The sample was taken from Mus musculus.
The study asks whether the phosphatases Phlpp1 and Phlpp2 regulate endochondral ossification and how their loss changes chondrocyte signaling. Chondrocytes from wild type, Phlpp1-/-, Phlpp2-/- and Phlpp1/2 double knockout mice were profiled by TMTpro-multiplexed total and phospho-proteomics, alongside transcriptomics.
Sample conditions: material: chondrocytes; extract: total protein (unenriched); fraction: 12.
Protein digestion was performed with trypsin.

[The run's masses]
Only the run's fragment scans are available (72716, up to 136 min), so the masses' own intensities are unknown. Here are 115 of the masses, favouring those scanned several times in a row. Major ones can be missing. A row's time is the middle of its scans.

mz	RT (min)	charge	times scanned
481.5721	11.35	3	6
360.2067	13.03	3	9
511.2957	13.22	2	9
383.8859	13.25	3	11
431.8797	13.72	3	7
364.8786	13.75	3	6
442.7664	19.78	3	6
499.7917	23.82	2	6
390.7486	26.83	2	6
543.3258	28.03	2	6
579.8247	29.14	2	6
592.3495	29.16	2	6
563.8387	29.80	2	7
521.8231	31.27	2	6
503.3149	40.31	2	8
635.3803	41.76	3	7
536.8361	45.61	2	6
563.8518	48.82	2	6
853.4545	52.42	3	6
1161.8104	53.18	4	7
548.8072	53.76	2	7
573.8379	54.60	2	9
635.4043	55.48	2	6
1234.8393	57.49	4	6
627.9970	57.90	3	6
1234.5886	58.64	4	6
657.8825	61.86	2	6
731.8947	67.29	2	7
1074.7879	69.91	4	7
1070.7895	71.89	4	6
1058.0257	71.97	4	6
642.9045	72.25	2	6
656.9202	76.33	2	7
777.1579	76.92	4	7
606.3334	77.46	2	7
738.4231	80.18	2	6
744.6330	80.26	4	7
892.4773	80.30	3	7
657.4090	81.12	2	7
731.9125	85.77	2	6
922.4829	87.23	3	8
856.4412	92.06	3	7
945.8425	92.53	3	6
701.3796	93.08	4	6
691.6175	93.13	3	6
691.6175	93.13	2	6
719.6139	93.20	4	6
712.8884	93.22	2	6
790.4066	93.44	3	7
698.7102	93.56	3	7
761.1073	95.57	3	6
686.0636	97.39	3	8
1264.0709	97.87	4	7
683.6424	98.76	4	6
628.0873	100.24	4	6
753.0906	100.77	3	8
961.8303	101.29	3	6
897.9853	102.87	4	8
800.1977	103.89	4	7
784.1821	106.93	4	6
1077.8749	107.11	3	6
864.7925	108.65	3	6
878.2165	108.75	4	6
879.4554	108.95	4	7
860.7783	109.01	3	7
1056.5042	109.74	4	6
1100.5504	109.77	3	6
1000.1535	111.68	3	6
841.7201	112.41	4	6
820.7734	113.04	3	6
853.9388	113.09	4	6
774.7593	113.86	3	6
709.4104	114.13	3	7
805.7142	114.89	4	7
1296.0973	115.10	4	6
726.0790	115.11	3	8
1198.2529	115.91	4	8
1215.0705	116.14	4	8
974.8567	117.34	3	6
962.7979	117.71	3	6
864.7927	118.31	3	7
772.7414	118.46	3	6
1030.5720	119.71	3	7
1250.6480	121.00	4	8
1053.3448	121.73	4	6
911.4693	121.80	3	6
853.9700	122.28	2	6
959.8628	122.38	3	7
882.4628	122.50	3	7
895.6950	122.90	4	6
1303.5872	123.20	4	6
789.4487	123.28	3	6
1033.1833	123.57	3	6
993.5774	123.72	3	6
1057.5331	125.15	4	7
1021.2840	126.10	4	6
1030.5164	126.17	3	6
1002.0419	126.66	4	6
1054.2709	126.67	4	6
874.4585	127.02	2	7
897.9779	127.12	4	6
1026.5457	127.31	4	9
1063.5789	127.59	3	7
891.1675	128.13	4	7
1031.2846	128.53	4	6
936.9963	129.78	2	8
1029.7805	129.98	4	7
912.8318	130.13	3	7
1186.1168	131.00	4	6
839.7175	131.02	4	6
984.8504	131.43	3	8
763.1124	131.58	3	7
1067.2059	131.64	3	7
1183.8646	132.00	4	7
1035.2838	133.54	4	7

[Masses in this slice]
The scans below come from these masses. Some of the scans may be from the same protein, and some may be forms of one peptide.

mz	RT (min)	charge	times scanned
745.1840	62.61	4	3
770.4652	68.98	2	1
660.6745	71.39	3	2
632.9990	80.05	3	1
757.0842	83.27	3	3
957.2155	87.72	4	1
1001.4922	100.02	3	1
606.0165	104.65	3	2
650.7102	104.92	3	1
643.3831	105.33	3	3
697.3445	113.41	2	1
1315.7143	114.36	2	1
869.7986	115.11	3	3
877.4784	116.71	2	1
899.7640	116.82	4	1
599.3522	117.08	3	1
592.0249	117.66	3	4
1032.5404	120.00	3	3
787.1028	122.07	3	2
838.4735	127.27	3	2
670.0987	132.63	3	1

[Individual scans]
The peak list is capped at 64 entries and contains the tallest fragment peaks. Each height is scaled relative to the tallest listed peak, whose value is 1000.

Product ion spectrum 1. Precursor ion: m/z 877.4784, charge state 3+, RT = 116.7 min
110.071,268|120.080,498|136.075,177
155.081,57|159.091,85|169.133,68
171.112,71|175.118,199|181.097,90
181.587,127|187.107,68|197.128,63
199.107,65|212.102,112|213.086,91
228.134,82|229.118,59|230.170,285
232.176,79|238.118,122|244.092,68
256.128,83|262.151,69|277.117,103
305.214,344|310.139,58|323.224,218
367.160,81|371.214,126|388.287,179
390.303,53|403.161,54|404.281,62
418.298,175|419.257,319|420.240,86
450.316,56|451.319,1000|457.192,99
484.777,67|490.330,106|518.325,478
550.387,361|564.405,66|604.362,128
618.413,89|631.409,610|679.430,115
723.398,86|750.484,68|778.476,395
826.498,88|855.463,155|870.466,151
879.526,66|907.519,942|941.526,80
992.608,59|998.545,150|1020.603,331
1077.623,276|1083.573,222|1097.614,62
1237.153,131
Call: (+304.21)-NVIFEIGPTEEVGDFEVK(+304.21) - high
From: Ras GTPase-activating-like protein IQGAP1 (Iqgap1, Q9JKF1)
Marked peaks: y1 451.319, b5 907.519, b3 631.409, Imm-F 120.080, b2 518.325, b4 778.476, y2 550.387, tag ion 305.214, b6 1020.603, b1 419.257, b7 1077.623, y6 998.545, int(GPT-H2O) 238.118, y3 679.430, a2 490.330, int(FE) 277.117, int(PTEE) 457.192, int(PT-H2O) 181.097, y4 826.498, int(GPT) 256.128, y5 941.526, int(IG) 171.112, a4 750.484, a5 879.526, int(PT) 199.107, y7 1097.614, a6 992.608, int(EV) 229.118, int(GP) 155.081

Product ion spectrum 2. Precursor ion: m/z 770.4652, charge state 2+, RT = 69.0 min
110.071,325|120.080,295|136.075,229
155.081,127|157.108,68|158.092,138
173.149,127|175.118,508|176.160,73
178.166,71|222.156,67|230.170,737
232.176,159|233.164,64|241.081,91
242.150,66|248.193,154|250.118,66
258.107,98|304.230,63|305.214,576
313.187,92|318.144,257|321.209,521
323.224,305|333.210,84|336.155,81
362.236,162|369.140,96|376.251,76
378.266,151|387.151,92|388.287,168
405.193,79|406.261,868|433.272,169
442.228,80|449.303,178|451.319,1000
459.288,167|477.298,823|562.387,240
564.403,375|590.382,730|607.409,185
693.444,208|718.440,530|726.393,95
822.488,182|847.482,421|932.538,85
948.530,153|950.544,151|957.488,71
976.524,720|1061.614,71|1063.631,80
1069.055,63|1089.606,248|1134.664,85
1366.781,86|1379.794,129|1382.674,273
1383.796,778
Call: (+304.21)-TALQEEIK(+304.21) - high
From: Ras GTPase-activating-like protein IQGAP1 (Iqgap1, Q9JKF1)
Marked peaks: y1 451.319, b1 406.261, b2 477.298, b3 590.382, b6 976.524, tag ion 305.214, b4 718.440, b5 847.482, y2 564.403, b7 1089.606, a3 562.387, y3 693.444, y4 822.488, a2 449.303, b2-H2O 459.288, a6 948.530, y5 950.544, a1 378.266, int(QE) 258.107, int(QEE-H2O) 369.140, int(ALQ) 313.187, int(QEE) 387.151, y5-H2O 932.538, y7 1134.664, y6 1063.631, int(ALQE) 442.228, a7 1061.614, int(LQ) 242.150

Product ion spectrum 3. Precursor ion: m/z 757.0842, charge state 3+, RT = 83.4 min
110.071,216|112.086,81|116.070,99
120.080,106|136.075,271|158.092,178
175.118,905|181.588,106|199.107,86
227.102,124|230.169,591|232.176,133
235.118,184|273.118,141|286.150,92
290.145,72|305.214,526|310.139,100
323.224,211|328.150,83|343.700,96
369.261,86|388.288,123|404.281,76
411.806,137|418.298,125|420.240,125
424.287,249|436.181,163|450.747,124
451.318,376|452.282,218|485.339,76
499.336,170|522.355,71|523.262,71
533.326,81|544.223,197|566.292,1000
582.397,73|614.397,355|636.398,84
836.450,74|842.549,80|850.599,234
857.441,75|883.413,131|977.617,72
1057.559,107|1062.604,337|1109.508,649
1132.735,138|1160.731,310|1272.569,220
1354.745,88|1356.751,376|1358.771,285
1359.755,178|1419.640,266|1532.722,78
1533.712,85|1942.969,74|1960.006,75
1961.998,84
Call: (+304.21)-K(+304.21)IFYPETTDIYDR - high
From: Ras GTPase-activating-like protein IQGAP1 (Iqgap1, Q9JKF1)
Marked peaks: y4 566.292, y1 175.118, y9 1109.508, tag ion 305.214, b4 1160.731, Imm-Y 136.075, y11 1419.640, b2 850.599, y10 1272.569, int(PETTD) 544.223, y1-NH3 158.092, b3^2 499.336, y3-NH3 436.181, y2-NH3 273.118, a4 1132.735, y7 883.413, int(PE) 227.102, Imm-F 120.080, int(PET-H2O) 310.139, b1^2 369.261, int(PE-CO) 199.107, y12 iso1 1533.712, int(PET) 328.150, Imm-R-NH3 112.086, y12 1532.722, y2 290.145

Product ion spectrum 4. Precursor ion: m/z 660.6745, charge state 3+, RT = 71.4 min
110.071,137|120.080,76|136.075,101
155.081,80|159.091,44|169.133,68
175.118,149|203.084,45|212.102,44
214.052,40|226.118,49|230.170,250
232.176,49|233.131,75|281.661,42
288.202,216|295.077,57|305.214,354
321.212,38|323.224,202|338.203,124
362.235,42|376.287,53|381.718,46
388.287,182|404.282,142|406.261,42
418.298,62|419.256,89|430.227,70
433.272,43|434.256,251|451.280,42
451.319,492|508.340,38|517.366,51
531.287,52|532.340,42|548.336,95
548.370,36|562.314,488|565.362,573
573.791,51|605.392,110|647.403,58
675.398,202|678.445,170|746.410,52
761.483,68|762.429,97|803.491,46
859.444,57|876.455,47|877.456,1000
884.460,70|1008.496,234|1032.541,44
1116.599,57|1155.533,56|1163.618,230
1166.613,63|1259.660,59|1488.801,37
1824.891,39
Call: (+304.21)-EQLSDMM(+15.99)M(+15.99)INK(+304.21) - high
From: Ras GTPase-activating-like protein IQGAP1 (Iqgap1, Q9JKF1)
Marked peaks: b5 877.456, y2 565.362, y1 451.319, b2 562.314, tag ion 305.214, b1 434.256, b6 1008.496, b3 675.398, y3 678.445, b4 762.429, y2-NH3 548.336, y4-CH4SO 761.483, a3 647.403, b5-H2O 859.444, int(M(+15.99)M(+15.99)) 295.077, b7 1155.533, a1 406.261

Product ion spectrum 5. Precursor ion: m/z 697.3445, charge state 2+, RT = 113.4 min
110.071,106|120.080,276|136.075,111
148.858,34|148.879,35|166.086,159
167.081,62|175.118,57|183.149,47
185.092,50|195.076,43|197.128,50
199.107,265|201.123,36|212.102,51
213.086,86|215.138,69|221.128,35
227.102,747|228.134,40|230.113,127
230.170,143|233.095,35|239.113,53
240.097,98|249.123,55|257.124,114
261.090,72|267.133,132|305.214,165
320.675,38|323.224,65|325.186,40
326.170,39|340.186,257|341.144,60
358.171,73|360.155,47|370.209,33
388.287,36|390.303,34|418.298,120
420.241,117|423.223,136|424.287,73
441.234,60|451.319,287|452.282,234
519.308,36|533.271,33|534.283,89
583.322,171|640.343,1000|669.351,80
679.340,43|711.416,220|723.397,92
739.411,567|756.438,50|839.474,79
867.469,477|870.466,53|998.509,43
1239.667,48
Call: (+304.21)-FMGVQMETF - high
From: Ras GTPase-activating-like protein IQGAP1 (Iqgap1, Q9JKF1)
Marked peaks: b3 640.343, b4 739.411, b5 867.469, Imm-F 120.080, b1 452.282, a4 711.416, b2 583.322, tag ion 305.214, y1 166.086, y2 267.133, a5 839.474, a1 424.287, y2-H2O 249.123, b6 998.509

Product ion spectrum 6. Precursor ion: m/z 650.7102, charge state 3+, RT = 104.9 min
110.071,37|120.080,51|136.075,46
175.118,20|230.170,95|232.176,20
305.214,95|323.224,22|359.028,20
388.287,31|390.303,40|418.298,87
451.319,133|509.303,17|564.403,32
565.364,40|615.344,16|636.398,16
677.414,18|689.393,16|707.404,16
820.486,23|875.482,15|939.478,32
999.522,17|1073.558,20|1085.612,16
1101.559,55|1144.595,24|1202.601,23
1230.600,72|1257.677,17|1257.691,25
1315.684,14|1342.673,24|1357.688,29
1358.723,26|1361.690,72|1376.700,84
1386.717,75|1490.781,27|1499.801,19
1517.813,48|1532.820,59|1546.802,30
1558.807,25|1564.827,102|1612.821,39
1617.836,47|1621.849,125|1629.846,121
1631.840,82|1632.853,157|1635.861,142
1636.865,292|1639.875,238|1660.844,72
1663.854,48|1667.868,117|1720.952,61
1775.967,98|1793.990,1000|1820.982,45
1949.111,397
Call: (+304.21)-LFQTALQEEIK(+304.21) and a sodium ion in place of a proton (+21.982 Da), position not fixed by the fragments - low
From: Ras GTPase-activating-like protein IQGAP1 (Iqgap1, Q9JKF1), if the peptide is right
Marked peaks: y1 451.319, tag ion 305.214, b1 418.298, b9 1386.717, y10 1532.820, Imm-F 120.080, b2 565.364, a1 390.303, y2 564.403, a9 1358.723, y8 1257.691, b10 1499.801, b8 1257.677, y6 1085.612

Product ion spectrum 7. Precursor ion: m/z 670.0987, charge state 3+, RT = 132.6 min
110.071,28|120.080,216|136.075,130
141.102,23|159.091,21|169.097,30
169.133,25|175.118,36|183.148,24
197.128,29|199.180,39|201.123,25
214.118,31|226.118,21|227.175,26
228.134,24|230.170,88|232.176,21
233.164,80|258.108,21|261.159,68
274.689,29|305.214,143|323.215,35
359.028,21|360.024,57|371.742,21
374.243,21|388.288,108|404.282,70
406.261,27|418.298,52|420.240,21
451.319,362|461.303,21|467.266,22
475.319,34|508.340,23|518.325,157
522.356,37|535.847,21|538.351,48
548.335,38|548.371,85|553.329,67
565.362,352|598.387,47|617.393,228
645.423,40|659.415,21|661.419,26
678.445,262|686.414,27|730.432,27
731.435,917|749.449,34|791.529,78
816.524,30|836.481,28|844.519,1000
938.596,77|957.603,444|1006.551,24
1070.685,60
Call: (+304.21)-VNVNLLIFLLNK(+304.21) - high
From: Ras GTPase-activating-like protein IQGAP1 (Iqgap1, Q9JKF1)
Marked peaks: b5 844.519, b4 731.435, b6 957.603, y1 451.319, y2 565.362, y3 678.445, b3 617.393, Imm-F 120.080, b2 518.325, tag ion 305.214, int(IF-CO) 233.164, y4 791.529, y5 938.596, b1 404.282, int(IF) 261.159, b7 1070.685, int(LL-CO) 199.180, y2-NH3 548.335, int(NV) 214.118, a5 816.524, y3-NH3 661.419, int(LL) 227.175, int(NL) 228.134, int(LIF) 374.243

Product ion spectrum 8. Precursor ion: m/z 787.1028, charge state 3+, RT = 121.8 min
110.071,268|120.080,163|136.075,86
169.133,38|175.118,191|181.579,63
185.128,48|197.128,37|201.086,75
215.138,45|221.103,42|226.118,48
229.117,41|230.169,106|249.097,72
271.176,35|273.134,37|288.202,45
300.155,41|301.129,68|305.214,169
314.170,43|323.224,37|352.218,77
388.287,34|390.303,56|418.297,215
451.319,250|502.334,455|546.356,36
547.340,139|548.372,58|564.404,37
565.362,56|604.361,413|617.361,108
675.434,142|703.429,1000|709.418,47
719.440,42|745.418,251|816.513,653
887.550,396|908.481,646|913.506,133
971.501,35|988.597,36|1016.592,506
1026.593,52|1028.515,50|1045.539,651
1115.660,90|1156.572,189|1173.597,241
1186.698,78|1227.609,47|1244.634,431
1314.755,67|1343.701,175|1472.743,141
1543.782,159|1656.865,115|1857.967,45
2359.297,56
Call: (+304.21)-LEGVLAEVAQHYQDTLIR - high
From: Ras GTPase-activating-like protein IQGAP1 (Iqgap1, Q9JKF1)
Marked peaks: b4 703.429, b5 816.513, y8 1045.539, y7 908.481, b7 1016.592, y4 502.334, y10 1244.634, b3 604.361, b6 887.550, Imm-H 110.071, y6 745.418, y9 1173.597, b1 418.297, y1 175.118, y9-NH3 1156.572, y11 1343.701, tag ion 305.214, y13 1543.782, a4 675.434, y12 1472.743, b2 547.340, y14 1656.865, y5 617.361, b8 1115.660, Imm-Y 136.075, b9 1186.698, int(AE) 201.086, int(HY) 301.129, b10 1314.755, a1 390.303, precursor 2359.297, y8-NH3 1028.515, int(LA) 185.128, y10-NH3 1227.609, int(TL) 215.138, b14 1857.967, y2 288.202, int(LAE) 314.170, int(EV) 229.117, int(AEV) 300.155, int(HY-CO) 273.134, int(TL-H2O) 197.128, a7 988.597, y17^2 971.501, y2-NH3 271.176

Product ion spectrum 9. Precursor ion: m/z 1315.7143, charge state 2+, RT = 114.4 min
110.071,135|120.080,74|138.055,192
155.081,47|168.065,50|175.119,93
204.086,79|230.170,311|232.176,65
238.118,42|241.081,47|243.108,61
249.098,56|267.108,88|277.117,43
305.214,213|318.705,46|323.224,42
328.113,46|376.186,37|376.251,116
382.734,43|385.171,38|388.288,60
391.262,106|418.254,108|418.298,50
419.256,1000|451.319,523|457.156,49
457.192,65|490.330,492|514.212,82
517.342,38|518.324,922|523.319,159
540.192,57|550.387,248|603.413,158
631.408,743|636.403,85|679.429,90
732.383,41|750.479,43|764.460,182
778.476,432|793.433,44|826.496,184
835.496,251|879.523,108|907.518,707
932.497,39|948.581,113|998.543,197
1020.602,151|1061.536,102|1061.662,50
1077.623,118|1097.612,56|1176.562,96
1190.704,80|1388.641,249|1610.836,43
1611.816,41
The same neutral mass as scan 1, in a different charge state, but 2 min earlier. Recurring here: that scan's b6, b7, y1, y2, y3, y4, y6 and y7.
Call: (+304.21)-NVIFEIGPTEEVGDFEVK(+304.21) - high
From: Ras GTPase-activating-like protein IQGAP1 (Iqgap1, Q9JKF1)
Marked peaks: b1 419.256, b2 518.324, b3 631.408, b5 907.518, y1 451.319, a2 490.330, b4 778.476, y2 550.387, tag ion 305.214, y6 998.543, y4 826.496, a3 603.413, b6 1020.602, b7 1077.623, a5 879.523, a1 391.262, y3 679.429, Imm-F 120.080, int(PTEE) 457.192, y7 1097.612, int(GP) 155.081, a4 750.479, int(FE) 277.117, int(GPTE) 385.171, int(FEV) 376.186

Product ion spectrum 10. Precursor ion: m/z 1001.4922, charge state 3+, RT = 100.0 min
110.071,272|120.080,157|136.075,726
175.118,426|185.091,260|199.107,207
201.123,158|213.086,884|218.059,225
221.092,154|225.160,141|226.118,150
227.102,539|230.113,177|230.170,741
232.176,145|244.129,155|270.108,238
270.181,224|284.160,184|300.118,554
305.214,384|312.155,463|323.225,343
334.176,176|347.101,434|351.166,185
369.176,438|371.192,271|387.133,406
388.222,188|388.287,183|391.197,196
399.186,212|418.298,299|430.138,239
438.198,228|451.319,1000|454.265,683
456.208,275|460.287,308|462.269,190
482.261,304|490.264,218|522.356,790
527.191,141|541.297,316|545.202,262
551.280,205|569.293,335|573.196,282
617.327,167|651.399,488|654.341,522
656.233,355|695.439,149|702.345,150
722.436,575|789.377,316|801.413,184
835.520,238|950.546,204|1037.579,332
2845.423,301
Call: SPDVGLYGVIPEC(+57.02)GETYQSDLAEAK(+304.21) - high
From: Ras GTPase-activating-like protein IQGAP1 (Iqgap1, Q9JKF1)
Marked peaks: y1 451.319, y2 522.356, Imm-Y 136.075, y4 722.436, b3 300.118, y3 651.399, int(PDV) 312.155, int(PDVG) 369.176, int(EC(+57.02)G) 347.101, int(PEC(+57.02)) 387.133, tag ion 305.214, b6 569.293, y7 1037.579, a6 541.297, b8 789.377, int(PDVGL) 482.261, int(PEC(+57.02)GE) 573.196, b5 456.208, a4 371.192, b2 185.091, y5 835.520, b5-H2O 438.198, int(VGL) 270.181, b4 399.186, b6-H2O 551.280, y6 950.546, int(GLYG) 391.197, int(GLY) 334.176

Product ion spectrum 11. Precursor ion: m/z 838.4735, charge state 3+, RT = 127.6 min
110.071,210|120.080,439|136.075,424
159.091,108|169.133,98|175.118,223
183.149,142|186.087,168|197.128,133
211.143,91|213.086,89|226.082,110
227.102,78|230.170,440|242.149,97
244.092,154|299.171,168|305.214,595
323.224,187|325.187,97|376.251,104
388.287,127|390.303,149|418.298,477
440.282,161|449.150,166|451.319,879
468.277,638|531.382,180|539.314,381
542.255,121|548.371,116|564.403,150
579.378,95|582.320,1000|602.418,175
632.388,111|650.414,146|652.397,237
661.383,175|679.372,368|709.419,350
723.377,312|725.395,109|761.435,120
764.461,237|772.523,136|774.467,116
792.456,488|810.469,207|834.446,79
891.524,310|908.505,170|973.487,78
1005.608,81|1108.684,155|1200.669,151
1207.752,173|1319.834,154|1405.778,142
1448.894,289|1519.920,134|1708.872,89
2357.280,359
Call: (+304.21)-ILAIGLINEALDEGDAQK(+304.21) + a sodium ion in place of a proton (+21.982 Da) (site open) - low
From: Ras GTPase-activating-like protein IQGAP1 (Iqgap1, Q9JKF1), if the peptide is right
Marked peaks: y1 451.319, tag ion 305.214, b1 418.298, b2 531.382, b3 602.418, a1 390.303, y3 650.414, b5 772.523, y2 579.378, y6 973.487

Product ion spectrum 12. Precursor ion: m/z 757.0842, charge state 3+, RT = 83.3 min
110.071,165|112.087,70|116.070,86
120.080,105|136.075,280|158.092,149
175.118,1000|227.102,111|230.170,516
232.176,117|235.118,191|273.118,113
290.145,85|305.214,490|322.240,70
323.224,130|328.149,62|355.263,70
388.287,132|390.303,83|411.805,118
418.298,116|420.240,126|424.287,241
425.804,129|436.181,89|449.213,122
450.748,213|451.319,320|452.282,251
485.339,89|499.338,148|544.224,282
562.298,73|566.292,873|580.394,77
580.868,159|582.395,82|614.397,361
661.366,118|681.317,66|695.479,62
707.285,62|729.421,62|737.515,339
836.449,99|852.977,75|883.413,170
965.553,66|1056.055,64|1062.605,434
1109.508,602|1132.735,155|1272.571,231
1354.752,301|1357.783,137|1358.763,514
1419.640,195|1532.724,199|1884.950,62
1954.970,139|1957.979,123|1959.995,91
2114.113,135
The same precursor as scan 3 and at about the same time. Shared peaks include scan 3's y1, y2, y4, y7, y9, y10, y11 and y12.
Call: (+304.21)-K(+304.21)IFYPETTDIYDR - high
From: Ras GTPase-activating-like protein IQGAP1 (Iqgap1, Q9JKF1)
Marked peaks: y1 175.118, y4 566.292, y9 1109.508, tag ion 305.214, b1 737.515, int(PETTD) 544.224, Imm-Y 136.075, y10 1272.571, y12 1532.724, y11 1419.640, y7 883.413, b4^2 580.868, y1-NH3 158.092, b3^2 499.338, b2^2 425.804, y2-NH3 273.118, Imm-F 120.080, y3-NH3 436.181, y2 290.145, Imm-R-NH3 112.087, y5 681.317, int(PET) 328.149

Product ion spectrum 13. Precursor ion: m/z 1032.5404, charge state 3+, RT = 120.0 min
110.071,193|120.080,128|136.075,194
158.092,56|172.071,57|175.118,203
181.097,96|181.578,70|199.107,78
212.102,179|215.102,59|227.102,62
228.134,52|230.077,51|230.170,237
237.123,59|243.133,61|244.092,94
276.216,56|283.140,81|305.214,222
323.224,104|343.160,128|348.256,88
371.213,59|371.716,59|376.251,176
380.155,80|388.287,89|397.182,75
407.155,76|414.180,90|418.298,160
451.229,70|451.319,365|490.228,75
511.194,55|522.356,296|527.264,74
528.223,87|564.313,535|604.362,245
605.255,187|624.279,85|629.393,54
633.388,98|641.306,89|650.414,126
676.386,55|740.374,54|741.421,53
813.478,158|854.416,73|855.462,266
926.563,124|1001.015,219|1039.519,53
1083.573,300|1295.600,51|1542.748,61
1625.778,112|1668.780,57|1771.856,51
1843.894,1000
Call: NPNAMLVNLEEGLAPTYQDVLYQAK(+304.21) - fairly high
From: Ras GTPase-activating-like protein IQGAP1 (Iqgap1, Q9JKF1)
Marked peaks: y1 451.319, y2 522.356, tag ion 305.214, Imm-Y 136.075, int(PTYQD) 605.255, b2 212.102, y4 813.478, int(QDV) 343.160, y3 650.414, y5 926.563, y3-NH3 633.388, int(PNAM) 414.180, b6 641.306, b5 528.223, b6-NH3 624.279, int(PNA) 283.140, b4-NH3 380.155, int(YQD) 407.155, int(PTYQ) 490.228, b4 397.182, int(PNAML) 527.264, b8 854.416, b5-NH3 511.194, b7 740.374

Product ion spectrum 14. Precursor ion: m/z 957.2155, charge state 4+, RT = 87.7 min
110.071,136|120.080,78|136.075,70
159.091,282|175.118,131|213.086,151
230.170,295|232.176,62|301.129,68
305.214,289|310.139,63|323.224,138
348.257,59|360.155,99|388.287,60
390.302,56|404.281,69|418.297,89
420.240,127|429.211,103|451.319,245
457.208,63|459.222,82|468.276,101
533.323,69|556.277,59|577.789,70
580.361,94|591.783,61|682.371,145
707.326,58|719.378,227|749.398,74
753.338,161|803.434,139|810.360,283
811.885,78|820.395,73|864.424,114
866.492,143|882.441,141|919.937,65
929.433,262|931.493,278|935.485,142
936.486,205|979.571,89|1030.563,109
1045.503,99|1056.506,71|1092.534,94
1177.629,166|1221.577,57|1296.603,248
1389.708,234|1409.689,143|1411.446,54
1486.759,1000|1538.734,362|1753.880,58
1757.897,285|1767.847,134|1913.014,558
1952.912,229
Call: (+304.21)-GGYHYYHNLETQAGGWAEPPDFVQNSVQLSR with an M+1 precursor - high
From: Ras GTPase-activating-like protein IQGAP1 (Iqgap1, Q9JKF1)
Marked peaks: y13 1486.759, b10 1538.734, tag ion 305.214, Imm-W 159.091, y8 931.493, b8 1296.603, y12 1389.708, b15 1952.912, b4 719.378, y10 1177.629, int(PD) 213.086, b9 1409.689, b5 882.441, y7 803.434, Imm-H 110.071, b12 1767.847, y1 175.118, b5-H2O 864.424, y9 1030.563, int(VQNS) 429.211, int(PDF) 360.155, b6 1045.503, int(PDFV) 459.222, Imm-F 120.080, b11-NH3^2 811.885, b11^2 820.395, Imm-Y 136.075, int(YH) 301.129, b13^2 919.937, int(PPD) 310.139, int(PPDF) 457.208, b7^2 591.783, int(PPDFV) 556.277

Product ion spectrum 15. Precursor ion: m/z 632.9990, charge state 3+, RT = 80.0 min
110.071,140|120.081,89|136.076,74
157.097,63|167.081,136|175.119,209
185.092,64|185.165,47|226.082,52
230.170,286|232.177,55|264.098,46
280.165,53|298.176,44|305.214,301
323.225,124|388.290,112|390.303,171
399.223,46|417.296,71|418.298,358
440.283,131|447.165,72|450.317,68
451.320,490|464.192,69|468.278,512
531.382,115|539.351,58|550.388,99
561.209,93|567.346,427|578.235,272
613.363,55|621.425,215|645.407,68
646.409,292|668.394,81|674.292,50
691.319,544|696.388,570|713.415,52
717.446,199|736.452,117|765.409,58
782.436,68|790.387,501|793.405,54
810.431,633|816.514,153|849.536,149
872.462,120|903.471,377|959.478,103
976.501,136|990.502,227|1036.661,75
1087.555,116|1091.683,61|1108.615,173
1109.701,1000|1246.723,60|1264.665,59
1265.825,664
Call: (+304.21)-YVENPSLVLNC(+57.02)ER - high
From: Nuclear pore complex protein Nup155 (Nup155, Q99P88)
Marked peaks: b4 810.431, b3 696.388, y5 691.319, b1 468.278, y6 790.387, b2 567.346, y7 903.471, tag ion 305.214, y4 578.235, y8 990.502, y1 175.119, b6-H2O 976.501, int(PS-H2O) 167.081, a1 440.283, y9 1087.555, y4-NH3 561.209, a3 668.394, Imm-Y 136.076, y3-NH3 447.165, y3 464.192, a4 782.436, int(PS) 185.092, int(PS-CO) 157.097, a2 539.351, b4-NH3 793.405, int(PSL-H2O) 280.165, y5-NH3 674.292, int(PSL) 298.176

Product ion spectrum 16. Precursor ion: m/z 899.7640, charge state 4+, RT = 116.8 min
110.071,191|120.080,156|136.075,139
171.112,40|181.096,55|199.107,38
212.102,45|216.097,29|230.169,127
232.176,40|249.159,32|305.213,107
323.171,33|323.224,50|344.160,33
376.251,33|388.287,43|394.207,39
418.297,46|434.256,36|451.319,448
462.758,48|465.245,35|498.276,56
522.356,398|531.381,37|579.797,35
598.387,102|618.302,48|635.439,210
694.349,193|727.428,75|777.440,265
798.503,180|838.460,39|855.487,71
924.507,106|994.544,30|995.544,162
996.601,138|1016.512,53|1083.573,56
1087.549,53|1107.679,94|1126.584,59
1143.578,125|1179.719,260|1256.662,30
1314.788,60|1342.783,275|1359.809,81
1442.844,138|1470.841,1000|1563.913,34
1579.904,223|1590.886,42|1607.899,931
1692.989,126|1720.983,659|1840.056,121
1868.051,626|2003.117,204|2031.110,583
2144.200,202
Call: (+304.21)-EK(+304.21)LEAYQHLFYLLQTNPTYLAK(+304.21) - high
From: Ras GTPase-activating-like protein IQGAP1 (Iqgap1, Q9JKF1)
Marked peaks: b7 1470.841, b8 1607.899, b9 1720.983, b10 1868.051, b11 2031.110, y1 451.319, y2 522.356, b6 1342.783, b5 1179.719, a8 1579.904, y3 635.439, a11 2003.117, b12 2144.200, Imm-H 110.071, y4 798.503, Imm-F 120.080, Imm-Y 136.075, a7 1442.844, y6 996.601, a9 1692.989, a10 1840.056, tag ion 305.213, a6 1314.788, int(PT-H2O) 181.096, int(NP) 212.102, b8-NH3 1590.886, int(PT-CO) 171.112, int(PT) 199.107, b1 434.256, int(TN) 216.097
Another precursor seems to contribute: (+304.21)-ATSNVFAMFDQSQIQEFK(+304.21), charge 3, m/z 900.47; its peaks: y2 598.387, y3 727.428, b5 777.440, y4 855.487, b6 924.507, b7 995.544, b8 1126.584

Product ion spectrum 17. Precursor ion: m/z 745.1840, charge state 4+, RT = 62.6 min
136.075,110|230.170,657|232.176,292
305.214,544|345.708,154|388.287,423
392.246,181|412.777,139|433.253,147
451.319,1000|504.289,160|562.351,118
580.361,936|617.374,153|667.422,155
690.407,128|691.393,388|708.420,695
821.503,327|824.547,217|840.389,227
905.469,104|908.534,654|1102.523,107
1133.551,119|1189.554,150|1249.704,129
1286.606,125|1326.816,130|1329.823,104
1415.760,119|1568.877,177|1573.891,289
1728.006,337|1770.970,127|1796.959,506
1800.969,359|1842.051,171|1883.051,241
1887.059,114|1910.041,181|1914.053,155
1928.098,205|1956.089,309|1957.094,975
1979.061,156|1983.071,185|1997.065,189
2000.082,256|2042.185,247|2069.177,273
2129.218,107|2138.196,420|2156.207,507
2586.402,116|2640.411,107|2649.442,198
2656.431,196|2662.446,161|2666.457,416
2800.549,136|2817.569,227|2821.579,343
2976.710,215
Call: (+304.21)-SK(+304.21)PMK(+304.21)EDNNLSLQEK(+304.21) - high
From: Ras GTPase-activating-like protein IQGAP1 (Iqgap1, Q9JKF1)
Marked peaks: y1 451.319, b9 1957.094, y2 580.361, y3 708.420, y5 908.534, tag ion 305.214, y3-NH3 691.393, y4 821.503, b2 824.547, b1 392.246, y3-H2O^2 345.708, b2^2 412.777, y8 1249.704, y3-H2O 690.407, y2-H2O 562.351, int(PMK(+304.21)ED) 905.469

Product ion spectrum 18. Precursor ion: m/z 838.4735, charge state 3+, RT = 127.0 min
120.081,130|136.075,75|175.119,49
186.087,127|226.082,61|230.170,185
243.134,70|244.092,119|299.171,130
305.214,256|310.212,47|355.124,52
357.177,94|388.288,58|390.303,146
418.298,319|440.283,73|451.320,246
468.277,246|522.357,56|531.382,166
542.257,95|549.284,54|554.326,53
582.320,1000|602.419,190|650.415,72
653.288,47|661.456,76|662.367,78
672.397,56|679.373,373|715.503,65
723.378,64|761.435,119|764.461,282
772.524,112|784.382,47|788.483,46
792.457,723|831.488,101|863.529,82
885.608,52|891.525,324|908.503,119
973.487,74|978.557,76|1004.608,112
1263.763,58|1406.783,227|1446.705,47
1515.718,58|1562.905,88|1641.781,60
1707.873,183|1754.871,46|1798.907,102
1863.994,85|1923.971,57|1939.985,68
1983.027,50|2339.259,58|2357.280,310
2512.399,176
Call: (+304.21)-ILAIGLINEALDEGDAQK(+304.21), carrying a sodium ion in place of a proton (+21.982 Da) at an undetermined site - fairly high
From: Ras GTPase-activating-like protein IQGAP1 (Iqgap1, Q9JKF1)
Marked peaks: b1 418.298, tag ion 305.214, y1 451.320, b3 602.419, b2 531.382, a1 390.303, b5 772.524, y14 1798.907, b15 1863.994, y6 973.487, y3 650.415, b4 715.503, y11 1515.718, b6 885.608, y16 1983.027

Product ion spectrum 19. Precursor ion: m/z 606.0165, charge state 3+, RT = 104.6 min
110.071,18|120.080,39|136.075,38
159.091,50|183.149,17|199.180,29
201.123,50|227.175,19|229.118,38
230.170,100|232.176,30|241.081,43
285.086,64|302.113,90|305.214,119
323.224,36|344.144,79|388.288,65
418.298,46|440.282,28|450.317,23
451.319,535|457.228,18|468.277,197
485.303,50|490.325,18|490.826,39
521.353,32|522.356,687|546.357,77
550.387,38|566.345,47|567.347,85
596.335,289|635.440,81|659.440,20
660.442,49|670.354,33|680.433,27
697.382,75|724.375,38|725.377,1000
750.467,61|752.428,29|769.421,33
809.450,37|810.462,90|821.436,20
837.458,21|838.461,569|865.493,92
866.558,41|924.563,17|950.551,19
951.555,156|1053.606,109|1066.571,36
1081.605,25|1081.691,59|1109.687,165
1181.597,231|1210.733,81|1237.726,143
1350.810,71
Call: (+304.21)-YQELIN(+0.98)DIAK(+304.21) - high
From: Ras GTPase-activating-like protein IQGAP1 (Iqgap1, Q9JKF1)
Marked peaks: b3 725.377, y2 522.356, b4 838.461, y1 451.319, b2 596.335, b7 1181.597, b1 468.277, tag ion 305.214, y5 865.493, a4 810.462, y3 635.440, int(IN(+0.98)D) 344.144, a3 697.382, y4 750.467, int(IN(+0.98)-CO) 201.123, int(IN(+0.98)) 229.118, Imm-Y 136.075, b6 1066.571, int(LI-CO) 199.180, a1 440.282, b4-NH3 821.436, int(LI) 227.175, int(LIN(+0.98)D) 457.228

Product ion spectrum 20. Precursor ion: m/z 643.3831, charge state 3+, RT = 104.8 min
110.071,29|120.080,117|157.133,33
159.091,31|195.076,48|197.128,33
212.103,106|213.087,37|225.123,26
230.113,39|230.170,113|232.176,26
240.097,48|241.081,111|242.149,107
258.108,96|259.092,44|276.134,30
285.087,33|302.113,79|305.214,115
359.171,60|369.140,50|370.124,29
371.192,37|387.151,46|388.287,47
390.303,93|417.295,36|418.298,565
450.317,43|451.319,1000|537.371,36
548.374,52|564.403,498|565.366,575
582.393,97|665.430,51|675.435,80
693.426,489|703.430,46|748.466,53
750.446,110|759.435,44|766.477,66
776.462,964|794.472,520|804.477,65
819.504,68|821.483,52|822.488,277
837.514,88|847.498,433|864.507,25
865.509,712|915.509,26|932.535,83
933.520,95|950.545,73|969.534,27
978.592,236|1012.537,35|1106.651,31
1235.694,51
Compared with scan 2, the neutral mass is about 388.21 Da heavier. Recurring here: that scan's y1, y2, y4 and y5. Shifted by that mass: scan 2's b1 to 794.472 (b4 here), b2 to 865.509 (b5 here), b3 to 978.592 (b6 here), b4 to 1106.651 (b7 here), b5 to 1235.694 (b8 here).
Call: (+304.21)-LFQTALQEEIK(+304.21) - high
From: Ras GTPase-activating-like protein IQGAP1 (Iqgap1, Q9JKF1)
Marked peaks: y1 451.319, b4-H2O 776.462, b5 865.509, b2 565.366, b1 418.298, b4 794.472, y2 564.403, b3 693.426, b5-H2O 847.498, y4 822.488, b6 978.592, Imm-F 120.080, tag ion 305.214, int(EE-H2O) 241.081, int(LQ) 242.149, int(QT-H2O) 212.103, int(QE) 258.108, y5-NH3 933.520, a1 390.303, a5 837.514, y5-H2O 932.535, y3-H2O 675.435, y5 950.545, a4 766.477, y4-H2O 804.477, a3 665.430, b8 1235.694, int(QEE-H2O) 369.140, int(QE-H2O) 240.097, int(QEE) 387.151, int(EE) 259.092, int(QT) 230.113, int(LQE) 371.192, a2 537.371, b7 1106.651, int(FQ) 276.134

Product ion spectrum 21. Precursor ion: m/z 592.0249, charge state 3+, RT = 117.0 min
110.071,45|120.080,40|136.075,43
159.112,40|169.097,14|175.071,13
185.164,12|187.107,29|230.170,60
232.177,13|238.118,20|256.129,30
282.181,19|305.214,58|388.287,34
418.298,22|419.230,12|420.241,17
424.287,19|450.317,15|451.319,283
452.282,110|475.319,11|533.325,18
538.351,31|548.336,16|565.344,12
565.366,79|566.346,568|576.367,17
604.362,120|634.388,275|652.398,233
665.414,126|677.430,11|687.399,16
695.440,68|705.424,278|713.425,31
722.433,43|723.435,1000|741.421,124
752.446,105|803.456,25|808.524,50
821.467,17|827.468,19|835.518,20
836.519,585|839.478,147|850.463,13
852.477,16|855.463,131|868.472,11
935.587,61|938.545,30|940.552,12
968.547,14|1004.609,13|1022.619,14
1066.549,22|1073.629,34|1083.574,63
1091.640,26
Call: (+304.21)-FLSAIVSSVDK(+304.21) - high
From: Ras GTPase-activating-like protein IQGAP1 (Iqgap1, Q9JKF1)
Marked peaks: b4 723.435, b5 836.519, y2 566.346, y1 451.319, b4-H2O 705.424, b3-H2O 634.388, b3 652.398, y5 839.478, y3 665.414, b1 452.282, y4 752.446, b2 565.366, a4 695.440, b6 935.587, tag ion 305.214, a5 808.524, Imm-F 120.080, int(VS-CO) 159.112, y6 938.545, int(VS) 187.107, b8-H2O 1091.640, a1 424.287, y5^2 420.241, y5-H2O 821.467, y2-H2O 548.336, b7 1022.619, int(VS-H2O) 169.097, b7-H2O 1004.609, int(SS) 175.071

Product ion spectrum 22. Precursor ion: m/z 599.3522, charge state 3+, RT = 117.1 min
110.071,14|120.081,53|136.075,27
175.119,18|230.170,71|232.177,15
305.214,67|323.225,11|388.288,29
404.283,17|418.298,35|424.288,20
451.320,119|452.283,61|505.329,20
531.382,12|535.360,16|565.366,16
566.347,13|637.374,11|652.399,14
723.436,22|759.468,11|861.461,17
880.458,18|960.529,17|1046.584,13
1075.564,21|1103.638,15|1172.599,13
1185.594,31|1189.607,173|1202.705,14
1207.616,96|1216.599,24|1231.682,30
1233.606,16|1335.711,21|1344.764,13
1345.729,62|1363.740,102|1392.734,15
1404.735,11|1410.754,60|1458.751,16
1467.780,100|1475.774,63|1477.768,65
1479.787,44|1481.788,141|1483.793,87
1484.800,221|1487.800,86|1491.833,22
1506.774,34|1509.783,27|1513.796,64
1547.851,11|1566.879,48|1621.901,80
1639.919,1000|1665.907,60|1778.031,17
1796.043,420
Call: (+304.21)-FLSAIVSSVDK(+304.21), carrying a sodium ion in place of a proton (+21.982 Da) at an undetermined site - low
From: Ras GTPase-activating-like protein IQGAP1 (Iqgap1, Q9JKF1), if the peptide is right
Marked peaks: precursor 1796.043, y1 451.320, tag ion 305.214, b10 1345.729, b1 452.283, Imm-F 120.081, y9 1231.682, b4 723.436, a1 424.288, y6 960.529, y5 861.461, b2 565.366, b3 652.399, y10 1344.764

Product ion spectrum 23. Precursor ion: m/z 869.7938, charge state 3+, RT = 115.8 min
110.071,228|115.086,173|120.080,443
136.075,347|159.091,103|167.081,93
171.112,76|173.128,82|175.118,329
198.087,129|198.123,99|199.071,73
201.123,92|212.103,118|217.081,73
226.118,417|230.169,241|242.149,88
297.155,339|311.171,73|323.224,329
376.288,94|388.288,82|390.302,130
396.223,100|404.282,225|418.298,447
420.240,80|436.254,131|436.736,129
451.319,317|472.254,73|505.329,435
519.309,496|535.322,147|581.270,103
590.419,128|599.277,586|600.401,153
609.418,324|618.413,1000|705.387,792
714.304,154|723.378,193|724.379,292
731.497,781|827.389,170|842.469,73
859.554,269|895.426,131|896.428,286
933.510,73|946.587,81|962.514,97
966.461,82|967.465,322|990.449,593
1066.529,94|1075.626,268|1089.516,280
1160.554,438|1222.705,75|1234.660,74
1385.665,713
Call: (+304.21)-ISLLQSEFPQAVYIDSYSSR - high
From: NADH dehydrogenase [ubiquinone] 1 alpha subcomplex assembly factor 3 (Ndufaf3, Q9JKL4)
Marked peaks: b3 618.413, b4 731.497, y12 1385.665, y8 990.449, y5 599.277, b1 418.298, Imm-F 120.080, y10 1160.554, b2 505.329, int(PQ) 226.118, Imm-Y 136.075, int(PQA) 297.155, y1 175.118, y9 1089.516, b5 859.554, b7 1075.626, y7 827.389, y6 714.304, b3-H2O 600.401, a1 390.302, a3 590.419, y5-H2O 581.270, int(PQAV) 396.223, int(PQ-CO) 198.123, int(SL) 201.123, int(LQ) 242.149, int(SL-CO) 173.128, b6 946.587, int(AV) 171.112, b8 1222.705, int(SE) 217.081, int(SE-H2O) 199.071

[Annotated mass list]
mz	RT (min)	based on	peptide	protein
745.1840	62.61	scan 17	(+304.21)-SK(+304.21)PMK(+304.21)EDNNLSLQEK(+304.21)	Iqgap1
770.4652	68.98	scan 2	(+304.21)-TALQEEIK(+304.21)	Iqgap1
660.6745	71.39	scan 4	(+304.21)-EQLSDMM(+15.99)M(+15.99)INK(+304.21)	Iqgap1
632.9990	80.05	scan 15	(+304.21)-YVENPSLVLNC(+57.02)ER	Nup155
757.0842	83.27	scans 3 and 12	(+304.21)-K(+304.21)IFYPETTDIYDR	Iqgap1
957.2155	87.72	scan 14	(+304.21)-GGYHYYHNLETQAGGWAEPPDFVQNSVQLSR with an M+1 precursor	Iqgap1
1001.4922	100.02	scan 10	SPDVGLYGVIPEC(+57.02)GETYQSDLAEAK(+304.21)	Iqgap1
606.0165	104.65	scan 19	(+304.21)-YQELIN(+0.98)DIAK(+304.21)	Iqgap1
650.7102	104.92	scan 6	(+304.21)-LFQTALQEEIK(+304.21) and a sodium ion in place of a proton (+21.982 Da), position not fixed by the fragments (only a guess)	Iqgap1, if the peptide is right
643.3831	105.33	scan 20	(+304.21)-LFQTALQEEIK(+304.21)	Iqgap1
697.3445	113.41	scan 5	(+304.21)-FMGVQMETF	Iqgap1
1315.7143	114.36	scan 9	(+304.21)-NVIFEIGPTEEVGDFEVK(+304.21)	Iqgap1
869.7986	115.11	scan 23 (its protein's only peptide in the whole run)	(+304.21)-ISLLQSEFPQAVYIDSYSSR	Ndufaf3 (rests on one peptide)
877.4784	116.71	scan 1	(+304.21)-NVIFEIGPTEEVGDFEVK(+304.21)	Iqgap1
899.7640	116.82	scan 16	(+304.21)-EK(+304.21)LEAYQHLFYLLQTNPTYLAK(+304.21)	Iqgap1
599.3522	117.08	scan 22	(+304.21)-FLSAIVSSVDK(+304.21) plus a sodium ion in place of a proton (+21.982 Da), site not determined (only a guess)	Iqgap1, if the peptide is right
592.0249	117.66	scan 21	(+304.21)-FLSAIVSSVDK(+304.21)	Iqgap1
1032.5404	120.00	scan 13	NPNAMLVNLEEGLAPTYQDVLYQAK(+304.21)	Iqgap1
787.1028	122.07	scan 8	(+304.21)-LEGVLAEVAQHYQDTLIR	Iqgap1
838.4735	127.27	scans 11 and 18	(+304.21)-ILAIGLINEALDEGDAQK(+304.21) + a sodium ion in place of a proton (+21.982 Da) (site open)	Iqgap1
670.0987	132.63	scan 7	(+304.21)-VNVNLLIFLLNK(+304.21)	Iqgap1

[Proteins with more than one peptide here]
- Scans 1, 2, 3, 4, 5, 7, 8, 9, 10, 12, 13, 14, 16, 17, 18, 19, 20 and 21: 16 peptides of Ras GTPase-activating-like protein IQGAP1 (Iqgap1, Q9JKF1). These scans cover residues 130-142, 242-266, 539-556, 568-585, 648-672, 692-722, 943-953, 967-988, 1025-1035, 1145-1155, 1441-1455, 1478-1487, 1587-1604, 1607-1615 and 1641-1652 of its 1657 residues. Scans 6, 11 and 22 may belong here too.